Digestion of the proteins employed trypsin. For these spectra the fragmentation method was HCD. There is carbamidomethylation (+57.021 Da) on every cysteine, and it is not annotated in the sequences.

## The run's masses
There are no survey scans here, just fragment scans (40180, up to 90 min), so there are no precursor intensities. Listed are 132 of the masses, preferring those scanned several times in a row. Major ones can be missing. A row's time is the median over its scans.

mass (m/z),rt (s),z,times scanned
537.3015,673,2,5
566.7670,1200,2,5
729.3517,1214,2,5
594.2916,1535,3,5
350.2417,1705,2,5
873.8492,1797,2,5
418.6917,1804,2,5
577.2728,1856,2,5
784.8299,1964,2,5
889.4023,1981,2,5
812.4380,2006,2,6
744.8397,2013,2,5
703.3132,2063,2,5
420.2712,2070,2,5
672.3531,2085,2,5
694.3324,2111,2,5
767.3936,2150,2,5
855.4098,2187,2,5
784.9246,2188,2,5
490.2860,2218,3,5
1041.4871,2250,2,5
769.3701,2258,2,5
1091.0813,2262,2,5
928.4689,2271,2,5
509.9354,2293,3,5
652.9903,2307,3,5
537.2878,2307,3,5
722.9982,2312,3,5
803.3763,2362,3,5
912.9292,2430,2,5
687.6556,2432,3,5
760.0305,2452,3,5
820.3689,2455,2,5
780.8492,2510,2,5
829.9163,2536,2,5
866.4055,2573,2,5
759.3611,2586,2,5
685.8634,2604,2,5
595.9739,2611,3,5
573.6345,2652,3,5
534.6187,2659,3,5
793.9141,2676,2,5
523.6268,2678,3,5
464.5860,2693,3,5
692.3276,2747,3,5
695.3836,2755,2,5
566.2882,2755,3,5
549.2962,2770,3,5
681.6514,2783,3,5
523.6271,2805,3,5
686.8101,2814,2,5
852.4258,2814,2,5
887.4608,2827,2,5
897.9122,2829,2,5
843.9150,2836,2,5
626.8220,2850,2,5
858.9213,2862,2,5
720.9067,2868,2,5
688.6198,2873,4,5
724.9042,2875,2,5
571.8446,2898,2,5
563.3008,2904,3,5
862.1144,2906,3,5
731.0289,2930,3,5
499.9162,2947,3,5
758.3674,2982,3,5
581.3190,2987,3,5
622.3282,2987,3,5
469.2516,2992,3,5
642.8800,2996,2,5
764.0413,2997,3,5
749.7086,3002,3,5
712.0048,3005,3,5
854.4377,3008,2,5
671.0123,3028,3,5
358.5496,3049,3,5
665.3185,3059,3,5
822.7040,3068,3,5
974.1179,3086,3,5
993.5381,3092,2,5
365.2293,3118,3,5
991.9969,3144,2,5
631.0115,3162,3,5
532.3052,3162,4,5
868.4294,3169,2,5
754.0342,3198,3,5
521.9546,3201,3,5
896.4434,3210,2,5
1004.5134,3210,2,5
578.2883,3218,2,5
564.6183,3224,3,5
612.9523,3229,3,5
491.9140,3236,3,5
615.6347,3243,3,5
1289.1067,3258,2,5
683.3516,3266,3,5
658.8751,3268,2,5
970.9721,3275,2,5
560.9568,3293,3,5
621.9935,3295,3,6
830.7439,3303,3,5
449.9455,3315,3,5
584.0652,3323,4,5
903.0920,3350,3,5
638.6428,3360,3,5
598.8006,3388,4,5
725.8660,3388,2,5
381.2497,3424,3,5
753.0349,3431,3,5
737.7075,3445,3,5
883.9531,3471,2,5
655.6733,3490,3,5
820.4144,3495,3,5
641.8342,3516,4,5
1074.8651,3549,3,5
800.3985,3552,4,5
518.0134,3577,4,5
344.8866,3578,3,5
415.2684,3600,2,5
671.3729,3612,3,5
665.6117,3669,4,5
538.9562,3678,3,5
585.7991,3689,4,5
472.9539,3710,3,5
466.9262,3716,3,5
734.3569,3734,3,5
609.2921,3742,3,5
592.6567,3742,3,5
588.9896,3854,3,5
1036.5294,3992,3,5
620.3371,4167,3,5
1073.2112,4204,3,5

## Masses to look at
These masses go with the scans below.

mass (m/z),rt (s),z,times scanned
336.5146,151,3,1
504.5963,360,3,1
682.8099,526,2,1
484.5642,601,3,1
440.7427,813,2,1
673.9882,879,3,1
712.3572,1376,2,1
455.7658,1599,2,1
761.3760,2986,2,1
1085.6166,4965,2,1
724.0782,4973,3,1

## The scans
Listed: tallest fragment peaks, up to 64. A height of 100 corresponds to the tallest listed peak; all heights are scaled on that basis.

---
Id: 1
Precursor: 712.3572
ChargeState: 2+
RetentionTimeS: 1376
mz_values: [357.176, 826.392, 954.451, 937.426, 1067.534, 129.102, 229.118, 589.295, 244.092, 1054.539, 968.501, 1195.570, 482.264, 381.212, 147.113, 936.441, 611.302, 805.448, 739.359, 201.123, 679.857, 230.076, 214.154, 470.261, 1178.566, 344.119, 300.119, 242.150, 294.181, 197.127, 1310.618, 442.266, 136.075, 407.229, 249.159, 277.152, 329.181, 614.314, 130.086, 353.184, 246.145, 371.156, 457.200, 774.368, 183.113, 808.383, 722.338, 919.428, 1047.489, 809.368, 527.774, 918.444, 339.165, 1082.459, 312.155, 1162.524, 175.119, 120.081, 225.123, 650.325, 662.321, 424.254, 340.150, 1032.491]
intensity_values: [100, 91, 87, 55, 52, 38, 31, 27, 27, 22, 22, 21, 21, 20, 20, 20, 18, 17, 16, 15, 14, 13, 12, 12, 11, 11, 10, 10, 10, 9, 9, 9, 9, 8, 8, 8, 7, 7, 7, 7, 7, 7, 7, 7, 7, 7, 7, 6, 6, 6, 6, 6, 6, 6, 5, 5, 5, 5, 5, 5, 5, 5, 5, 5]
Suggested sequence: LDQIQSQETSFK, 0.99
Fragment assignments: y1 = 147.11, y2 = 294.18, y3 = 381.21, y4 = 482.26, y5 = 611.30, y6 = 739.36, y7 = 826.39, y8 = 954.45, y9 = 1067.53, y11 = 1310.62, b2 = 229.12, b3 = 357.18, b4 = 470.26, y1-H2O = 129.10, y1-NH3 = 130.09, y2-NH3 = 277.15, y6-NH3 = 722.34, y7-H2O = 808.38, y7-NH3 = 809.37, y8-H2O = 936.44, y8-NH3 = 937.43, y10-NH3 = 1178.57, y10-H2O^2+ = 589.30, b3-H2O = 339.17, b3-NH3 = 340.15, a2 = 201.12, a3 = 329.18, a4 = 442.27, internal QI-CO = 214.15, internal QI = 242.15, internal DQ = 244.09, Imm-F = 120.08
Likely interfering peptide: SPDAPEITPGESPK [z=2] - b3 = 300.12, b4 = 371.16, y6 = 614.31, y10 = 1054.54

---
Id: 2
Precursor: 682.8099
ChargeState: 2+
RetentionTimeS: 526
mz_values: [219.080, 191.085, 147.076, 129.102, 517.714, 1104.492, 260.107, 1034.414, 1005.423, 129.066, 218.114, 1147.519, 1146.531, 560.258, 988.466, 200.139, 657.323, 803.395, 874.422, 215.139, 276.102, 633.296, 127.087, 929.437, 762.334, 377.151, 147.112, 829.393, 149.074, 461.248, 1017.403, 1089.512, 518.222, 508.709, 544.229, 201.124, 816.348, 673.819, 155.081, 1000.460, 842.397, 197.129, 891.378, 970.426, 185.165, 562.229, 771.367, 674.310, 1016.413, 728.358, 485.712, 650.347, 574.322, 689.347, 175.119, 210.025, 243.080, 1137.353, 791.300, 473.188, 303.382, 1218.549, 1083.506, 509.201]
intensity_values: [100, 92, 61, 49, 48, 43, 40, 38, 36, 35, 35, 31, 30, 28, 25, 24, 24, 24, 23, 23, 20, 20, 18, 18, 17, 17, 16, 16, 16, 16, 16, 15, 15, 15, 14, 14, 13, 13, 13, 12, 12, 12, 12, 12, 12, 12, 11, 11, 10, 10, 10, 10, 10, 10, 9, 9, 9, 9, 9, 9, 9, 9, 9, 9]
Suggested sequence: M[+15.9949]AGTNANDKDIAGA, 0.99
Fragment assignments: y2 = 147.08, y3 = 218.11, y6 = 574.32, y7 = 689.35, y8 = 803.40, y9 = 874.42, y10 = 988.47, y11 = 1089.51, y12 = 1146.53, b2 = 219.08, b3 = 276.10, b4 = 377.15, b6 = 562.23, b8 = 791.30, b10 = 1034.41, b10^2+ = 517.71, b11 = 1147.52, b12 = 1218.55, y2-H2O = 129.07, b2-CH4SO = 155.08, b5-H2O = 473.19, b6-H2O = 544.23, b10-CH4SO = 970.43, b10-H2O = 1016.41, b10-NH3 = 1017.40, b10-H2O^2+ = 508.71, b10-NH3^2+ = 509.20, b11-CH4SO = 1083.51, a2 = 191.09

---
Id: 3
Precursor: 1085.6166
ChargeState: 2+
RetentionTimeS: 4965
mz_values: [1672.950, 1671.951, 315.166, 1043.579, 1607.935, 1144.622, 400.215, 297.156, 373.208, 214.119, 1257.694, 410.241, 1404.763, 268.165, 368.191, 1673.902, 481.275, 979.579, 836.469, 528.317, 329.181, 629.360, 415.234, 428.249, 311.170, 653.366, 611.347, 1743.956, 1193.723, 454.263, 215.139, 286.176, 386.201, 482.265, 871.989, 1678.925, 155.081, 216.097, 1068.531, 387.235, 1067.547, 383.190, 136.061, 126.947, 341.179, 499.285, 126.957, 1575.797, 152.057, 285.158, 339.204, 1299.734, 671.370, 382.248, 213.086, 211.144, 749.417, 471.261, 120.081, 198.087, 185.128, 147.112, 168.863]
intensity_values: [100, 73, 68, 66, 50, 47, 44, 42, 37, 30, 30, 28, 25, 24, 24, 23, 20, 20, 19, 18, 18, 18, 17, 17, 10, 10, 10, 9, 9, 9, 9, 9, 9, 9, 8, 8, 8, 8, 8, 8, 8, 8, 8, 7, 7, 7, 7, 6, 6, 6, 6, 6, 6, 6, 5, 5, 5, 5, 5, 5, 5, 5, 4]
Suggested sequence: VNTIAPGLFLTPLLM[+15.9949]SLPEK, 0.99
Fragment assignments: y1 = 147.11, y3 = 373.21, y9 = 1043.58, y10 = 1144.62, y11 = 1257.69, y11^2+ = 629.36, y12 = 1404.76, y15 = 1671.95, y15^2+ = 836.47, y16^2+ = 871.99, b2 = 214.12, b3 = 315.17, b4 = 428.25, b5 = 499.29, b7 = 653.37, y9-CH4SO = 979.58, y15-CH4SO = 1607.94, b3-H2O = 297.16, b4-H2O = 410.24, b5-H2O = 481.28, b5-NH3 = 482.27, b8-NH3 = 749.42, internal PG = 155.08, internal IA = 185.13, internal NT-H2O = 198.09, internal PL = 211.14, internal TI = 215.14, internal NT = 216.10, internal PGL = 268.17, internal TIA = 286.18, internal NTI-H2O = 311.17, internal NTI = 329.18, internal IAPG = 339.20, internal NTIA = 400.22, internal PGLF = 415.23, internal PLLM[+15.9949] = 471.26, internal PGLFL = 528.32, Imm-F = 120.08, y15 M+1 = 1672.95

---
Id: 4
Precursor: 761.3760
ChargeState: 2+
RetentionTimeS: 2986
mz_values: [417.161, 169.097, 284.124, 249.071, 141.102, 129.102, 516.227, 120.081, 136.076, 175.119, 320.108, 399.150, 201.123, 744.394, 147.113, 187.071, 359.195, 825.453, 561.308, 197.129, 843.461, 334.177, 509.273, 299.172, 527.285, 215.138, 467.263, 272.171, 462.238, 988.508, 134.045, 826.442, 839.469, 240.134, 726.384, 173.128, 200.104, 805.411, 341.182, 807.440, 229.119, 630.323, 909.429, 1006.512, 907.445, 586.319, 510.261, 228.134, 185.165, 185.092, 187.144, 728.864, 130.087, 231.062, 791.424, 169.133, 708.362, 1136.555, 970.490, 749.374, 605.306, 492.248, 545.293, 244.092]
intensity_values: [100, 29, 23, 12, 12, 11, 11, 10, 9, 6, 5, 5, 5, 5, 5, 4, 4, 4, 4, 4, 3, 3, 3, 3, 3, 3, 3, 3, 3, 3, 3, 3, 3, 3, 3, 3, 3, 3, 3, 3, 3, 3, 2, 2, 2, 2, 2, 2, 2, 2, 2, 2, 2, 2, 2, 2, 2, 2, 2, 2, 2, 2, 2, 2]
Suggested sequence: GSITSVQAVYVPADD, 0.99
Fragment assignments: y1 = 134.05, y2 = 249.07, y3 = 320.11, y4 = 417.16, y5 = 516.23, b4 = 359.20, b6 = 545.29, b8 = 744.39, b9 = 843.46, b10 = 1006.51, y2-H2O = 231.06, y4-H2O = 399.15, b3-H2O = 240.13, b4-H2O = 341.18, b6-H2O = 527.29, b8-H2O = 726.38, b9-H2O = 825.45, b9-NH3 = 826.44, b10-H2O = 988.51, internal PA-CO = 141.10, internal PA = 169.10, internal VP-CO = 169.13, internal SI-CO = 173.13, internal AD = 187.07, internal IT-CO = 187.14, internal VP = 197.13, internal QA = 200.10, internal SI = 201.12, internal IT = 215.14, internal VQ = 228.13, internal PAD = 284.12, internal VQA = 299.17, internal AVY = 334.18, internal QAVY = 462.24, Imm-Y = 136.08

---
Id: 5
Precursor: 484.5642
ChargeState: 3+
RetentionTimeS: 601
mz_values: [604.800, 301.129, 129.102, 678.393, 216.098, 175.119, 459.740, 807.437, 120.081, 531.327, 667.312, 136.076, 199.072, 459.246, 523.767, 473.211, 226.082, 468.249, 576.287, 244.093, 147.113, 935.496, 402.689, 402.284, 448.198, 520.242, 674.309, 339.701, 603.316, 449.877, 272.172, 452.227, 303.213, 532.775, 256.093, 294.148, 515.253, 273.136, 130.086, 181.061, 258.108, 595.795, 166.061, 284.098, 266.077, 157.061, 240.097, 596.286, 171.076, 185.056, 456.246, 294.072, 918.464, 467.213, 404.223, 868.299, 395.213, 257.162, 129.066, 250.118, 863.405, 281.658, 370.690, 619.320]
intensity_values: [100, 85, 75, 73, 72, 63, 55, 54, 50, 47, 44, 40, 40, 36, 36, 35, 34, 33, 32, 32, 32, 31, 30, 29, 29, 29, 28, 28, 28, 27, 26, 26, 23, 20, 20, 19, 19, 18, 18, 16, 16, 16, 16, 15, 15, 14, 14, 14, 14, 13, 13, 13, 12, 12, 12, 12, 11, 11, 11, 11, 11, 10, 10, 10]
Suggested sequence: NEGSEQEFEVKR, 0.99
Fragment assignments: y1 = 175.12, y2 = 303.21, y3 = 402.28, y4 = 531.33, y5 = 678.39, y5^2+ = 339.70, y6 = 807.44, y6^2+ = 404.22, y7 = 935.50, y7^2+ = 468.25, y8^2+ = 532.78, y9^2+ = 576.29, y10^2+ = 604.80, b2 = 244.09, y4-H2O^2+ = 257.16, y6-H2O^2+ = 395.21, y7-NH3 = 918.46, y7-H2O^2+ = 459.25, y7-NH3^2+ = 459.74, y8-H2O^2+ = 523.77, y10-H2O^2+ = 595.80, y10-NH3^2+ = 596.29, b2-H2O = 226.08, a2 = 216.10, internal EQ-H2O = 240.10, internal EQ = 258.11, Imm-F = 120.08

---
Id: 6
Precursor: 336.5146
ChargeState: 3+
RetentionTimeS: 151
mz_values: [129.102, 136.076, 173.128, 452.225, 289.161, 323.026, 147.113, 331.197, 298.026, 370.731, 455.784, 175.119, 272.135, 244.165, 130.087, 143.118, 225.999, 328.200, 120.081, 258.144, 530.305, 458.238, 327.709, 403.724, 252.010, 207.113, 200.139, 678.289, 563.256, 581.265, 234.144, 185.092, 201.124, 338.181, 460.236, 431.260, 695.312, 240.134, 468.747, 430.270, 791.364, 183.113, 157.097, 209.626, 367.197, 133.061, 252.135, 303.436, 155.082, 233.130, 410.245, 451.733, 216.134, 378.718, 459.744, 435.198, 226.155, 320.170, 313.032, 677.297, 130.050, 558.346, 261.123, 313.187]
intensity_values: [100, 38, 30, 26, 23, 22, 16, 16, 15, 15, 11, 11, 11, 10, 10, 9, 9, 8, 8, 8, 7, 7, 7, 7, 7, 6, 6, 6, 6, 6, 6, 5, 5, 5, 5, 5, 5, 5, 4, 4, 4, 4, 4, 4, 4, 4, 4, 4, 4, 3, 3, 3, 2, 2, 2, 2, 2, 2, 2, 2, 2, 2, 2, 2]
Suggested sequence: AKLNEYRN, 0.99
Fragment assignments: y1 = 133.06, y2 = 289.16, y3 = 452.23, y4 = 581.27, y5 = 695.31, y7^2+ = 468.75, b2 = 200.14, y2-NH3 = 272.14, y3-NH3 = 435.20, y4-H2O = 563.26, y5-H2O = 677.30, y5-NH3 = 678.29, y6-NH3 = 791.36, y7-H2O^2+ = 459.74, y7-NH3^2+ = 460.24, b2-NH3 = 183.11, b4-NH3 = 410.25, Imm-Y = 136.08

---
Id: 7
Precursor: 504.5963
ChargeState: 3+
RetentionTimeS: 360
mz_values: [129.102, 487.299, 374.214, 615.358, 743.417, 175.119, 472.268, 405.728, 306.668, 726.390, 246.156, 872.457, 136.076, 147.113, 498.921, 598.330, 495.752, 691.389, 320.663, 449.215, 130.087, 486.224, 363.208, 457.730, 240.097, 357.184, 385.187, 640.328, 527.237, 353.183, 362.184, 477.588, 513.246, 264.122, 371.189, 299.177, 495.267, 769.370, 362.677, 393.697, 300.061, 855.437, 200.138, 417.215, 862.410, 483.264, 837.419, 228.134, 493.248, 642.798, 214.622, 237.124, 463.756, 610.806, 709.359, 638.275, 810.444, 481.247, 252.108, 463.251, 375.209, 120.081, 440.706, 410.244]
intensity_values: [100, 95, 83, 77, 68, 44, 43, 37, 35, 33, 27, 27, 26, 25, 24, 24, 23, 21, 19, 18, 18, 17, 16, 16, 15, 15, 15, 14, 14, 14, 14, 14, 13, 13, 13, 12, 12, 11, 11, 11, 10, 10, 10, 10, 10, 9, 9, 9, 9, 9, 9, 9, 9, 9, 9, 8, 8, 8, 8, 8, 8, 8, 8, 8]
Suggested sequence: M[+15.9949]KHNLEQQIQAR, 0.99
Fragment assignments: y1 = 175.12, y2 = 246.16, y3 = 374.21, y4 = 487.30, y5 = 615.36, y6 = 743.42, y7 = 872.46, b4 = 527.24, b4^2+ = 264.12, b5 = 640.33, b5^2+ = 320.66, b6 = 769.37, b6^2+ = 385.19, b7^2+ = 449.22, b8^2+ = 513.25, y3-NH3 = 357.18, y5-NH3 = 598.33, y6-NH3 = 726.39, y7-NH3 = 855.44, b7-NH3^2+ = 440.71, prec-CH4SO^3+ = 483.26, prec-NH3^3+ = 498.92, internal NL-CO = 200.14, internal NL = 228.13, internal HN = 252.11

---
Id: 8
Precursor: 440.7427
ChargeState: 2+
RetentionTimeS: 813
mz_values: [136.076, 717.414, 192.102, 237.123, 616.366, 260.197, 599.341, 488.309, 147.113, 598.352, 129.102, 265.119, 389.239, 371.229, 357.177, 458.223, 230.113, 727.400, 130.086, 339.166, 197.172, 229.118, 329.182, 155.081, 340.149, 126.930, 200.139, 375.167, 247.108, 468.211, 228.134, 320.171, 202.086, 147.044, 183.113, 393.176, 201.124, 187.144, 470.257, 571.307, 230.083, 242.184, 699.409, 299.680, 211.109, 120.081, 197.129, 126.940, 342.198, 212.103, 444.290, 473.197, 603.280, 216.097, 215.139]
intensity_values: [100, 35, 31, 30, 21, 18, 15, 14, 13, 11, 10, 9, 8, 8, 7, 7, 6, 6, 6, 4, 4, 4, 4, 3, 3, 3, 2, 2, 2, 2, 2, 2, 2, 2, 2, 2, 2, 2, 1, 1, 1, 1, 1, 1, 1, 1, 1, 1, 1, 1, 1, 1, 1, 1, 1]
Suggested sequence: YTQVEIK, 0.99
Fragment assignments: y1 = 147.11, y2 = 260.20, y3 = 389.24, y4 = 488.31, y5 = 616.37, y6 = 717.41, b2 = 265.12, b3 = 393.18, y1-H2O = 129.10, y1-NH3 = 130.09, y3-H2O = 371.23, y5-H2O = 598.35, y5-NH3 = 599.34, y5-H2O^2+ = 299.68, y6-H2O = 699.41, b2-H2O = 247.11, b3-H2O = 375.17, b5-H2O = 603.28, a2 = 237.12, internal QV-CO = 200.14, internal VE-CO = 201.12, internal VE-H2O = 211.11, internal TQ-H2O = 212.10, internal QV = 228.13, internal VE = 229.12, internal TQ = 230.11, internal TQV = 329.18, internal QVE-H2O = 339.17, internal QVE = 357.18, internal TQVE = 458.22, Imm-Y = 136.08

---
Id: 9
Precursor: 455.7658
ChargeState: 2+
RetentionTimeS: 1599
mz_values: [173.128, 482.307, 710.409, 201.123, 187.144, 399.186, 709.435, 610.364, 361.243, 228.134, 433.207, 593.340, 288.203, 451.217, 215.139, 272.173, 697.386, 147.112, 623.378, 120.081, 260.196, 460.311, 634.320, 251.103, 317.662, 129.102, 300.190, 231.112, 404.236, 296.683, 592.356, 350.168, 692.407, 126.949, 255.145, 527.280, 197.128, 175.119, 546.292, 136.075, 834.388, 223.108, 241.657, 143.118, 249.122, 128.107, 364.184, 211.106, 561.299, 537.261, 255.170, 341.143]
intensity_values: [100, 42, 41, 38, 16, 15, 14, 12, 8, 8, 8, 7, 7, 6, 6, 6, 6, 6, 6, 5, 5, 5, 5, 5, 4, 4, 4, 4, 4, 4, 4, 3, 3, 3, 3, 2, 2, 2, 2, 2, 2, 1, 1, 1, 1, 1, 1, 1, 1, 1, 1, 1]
Suggested sequence: SLSYVTIK, 0.99
Fragment assignments: y1 = 147.11, y2 = 260.20, y3 = 361.24, y4 = 460.31, y5 = 623.38, y6 = 710.41, b2 = 201.12, b4 = 451.22, y1-H2O = 129.10, b4-H2O = 433.21, a2 = 173.13, internal TI-CO = 187.14, internal TI-H2O = 197.13, internal TI = 215.14, internal SY-CO = 223.11, internal SY = 251.10, internal SYV = 350.17, internal LSY = 364.18, Imm-Y = 136.08

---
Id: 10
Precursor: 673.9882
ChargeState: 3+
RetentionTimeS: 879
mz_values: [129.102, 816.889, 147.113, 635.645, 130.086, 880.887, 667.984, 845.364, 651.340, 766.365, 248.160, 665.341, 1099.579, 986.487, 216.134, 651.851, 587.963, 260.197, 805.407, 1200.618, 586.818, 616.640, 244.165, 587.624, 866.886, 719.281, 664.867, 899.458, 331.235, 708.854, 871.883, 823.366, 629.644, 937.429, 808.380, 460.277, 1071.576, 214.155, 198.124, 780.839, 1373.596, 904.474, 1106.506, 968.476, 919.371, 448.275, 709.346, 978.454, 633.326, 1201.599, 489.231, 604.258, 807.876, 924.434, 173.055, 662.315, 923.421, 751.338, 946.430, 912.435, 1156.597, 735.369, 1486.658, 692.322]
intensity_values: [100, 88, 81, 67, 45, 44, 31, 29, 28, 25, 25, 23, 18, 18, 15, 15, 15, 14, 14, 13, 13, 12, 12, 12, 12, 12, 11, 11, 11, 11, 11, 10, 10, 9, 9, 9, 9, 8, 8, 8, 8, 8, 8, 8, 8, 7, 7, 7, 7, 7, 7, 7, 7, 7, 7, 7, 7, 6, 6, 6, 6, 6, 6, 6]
Suggested sequence: DGSKTDDEAVQREEEAIK, 0.99
Fragment assignments: y1 = 147.11, y2 = 260.20, y3 = 331.24, y4 = 460.28, y10^2+ = 586.82, y11^2+ = 651.34, y12^2+ = 708.85, y13^2+ = 766.37, y14^2+ = 816.89, y15^3+ = 587.62, y16^3+ = 616.64, y17^3+ = 635.65, b2 = 173.06, b5 = 489.23, b6 = 604.26, b7 = 719.28, b9 = 919.37, b14^2+ = 780.84, b15^2+ = 845.36, b16^2+ = 880.89, b17^2+ = 937.43, y1-H2O = 129.10, y1-NH3 = 130.09, y14-H2O^2+ = 807.88, y14-NH3^2+ = 808.38, b16-H2O^2+ = 871.88, prec-H2O^3+ = 667.98, internal SK-H2O = 198.12, internal SK = 216.13, y15^3+ M+1 = 587.96

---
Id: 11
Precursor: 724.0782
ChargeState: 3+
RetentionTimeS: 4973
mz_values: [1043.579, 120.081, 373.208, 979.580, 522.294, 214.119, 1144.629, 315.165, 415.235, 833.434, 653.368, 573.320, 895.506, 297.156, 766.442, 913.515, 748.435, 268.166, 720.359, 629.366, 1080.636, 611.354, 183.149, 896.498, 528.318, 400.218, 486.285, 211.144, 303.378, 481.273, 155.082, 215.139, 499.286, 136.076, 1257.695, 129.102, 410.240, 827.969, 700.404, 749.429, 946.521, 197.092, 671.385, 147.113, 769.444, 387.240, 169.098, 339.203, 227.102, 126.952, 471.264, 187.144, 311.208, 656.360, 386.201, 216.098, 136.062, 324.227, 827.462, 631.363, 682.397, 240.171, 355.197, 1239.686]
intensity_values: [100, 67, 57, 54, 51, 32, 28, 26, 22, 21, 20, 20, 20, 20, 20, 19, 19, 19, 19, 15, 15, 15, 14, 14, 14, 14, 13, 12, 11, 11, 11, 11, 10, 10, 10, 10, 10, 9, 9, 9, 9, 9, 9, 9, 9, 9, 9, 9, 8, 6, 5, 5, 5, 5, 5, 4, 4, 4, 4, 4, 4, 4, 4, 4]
The same neutral mass as scan 3, at another charge and at about the same time. Shared peaks include that scan's b5, b7, y1, y3, y9, y10, y11 and y11^2+.
Suggested sequence: VNTIAPGLFLTPLLM[+15.9949]SLPEK, 0.99
Fragment assignments: y1 = 147.11, y3 = 373.21, y4 = 486.29, y5 = 573.32, y6 = 720.36, y7 = 833.43, y8 = 946.52, y9 = 1043.58, y9^2+ = 522.29, y10 = 1144.63, y11 = 1257.70, y11^2+ = 629.37, b2 = 214.12, b3 = 315.17, b5 = 499.29, b7 = 653.37, b8 = 766.44, b9 = 913.52, y1-H2O = 129.10, y3-H2O = 355.20, y6-CH4SO = 656.36, y7-CH4SO = 769.44, y9-CH4SO = 979.58, y11-H2O = 1239.69, y15-H2O^2+ = 827.46, y15-NH3^2+ = 827.97, b2-NH3 = 197.09, b3-H2O = 297.16, b4-H2O = 410.24, b5-H2O = 481.27, b8-H2O = 748.44, b8-NH3 = 749.43, b9-H2O = 895.51, b9-NH3 = 896.50, internal PG = 155.08, internal AP = 169.10, internal PL-CO = 183.15, internal TI-CO = 187.14, internal PL = 211.14, internal TI = 215.14, internal NT = 216.10, internal PE = 227.10, internal PGL = 268.17, internal PLL = 324.23, internal IAPG = 339.20, internal NTIA = 400.22, internal PGLF = 415.24, internal PLLM[+15.9949] = 471.26, internal PGLFL = 528.32, Imm-F = 120.08

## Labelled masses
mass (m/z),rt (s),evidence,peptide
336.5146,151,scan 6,AKLNEYRN
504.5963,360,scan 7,M[+15.9949]KHNLEQQIQAR
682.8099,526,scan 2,M[+15.9949]AGTNANDKDIAGA
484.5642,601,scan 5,NEGSEQEFEVKR
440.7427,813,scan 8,YTQVEIK
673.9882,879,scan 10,DGSKTDDEAVQREEEAIK
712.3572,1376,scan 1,LDQIQSQETSFK
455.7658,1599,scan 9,SLSYVTIK
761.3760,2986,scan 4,GSITSVQAVYVPADD
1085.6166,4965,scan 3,VNTIAPGLFLTPLLM[+15.9949]SLPEK
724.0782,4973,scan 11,VNTIAPGLFLTPLLM[+15.9949]SLPEK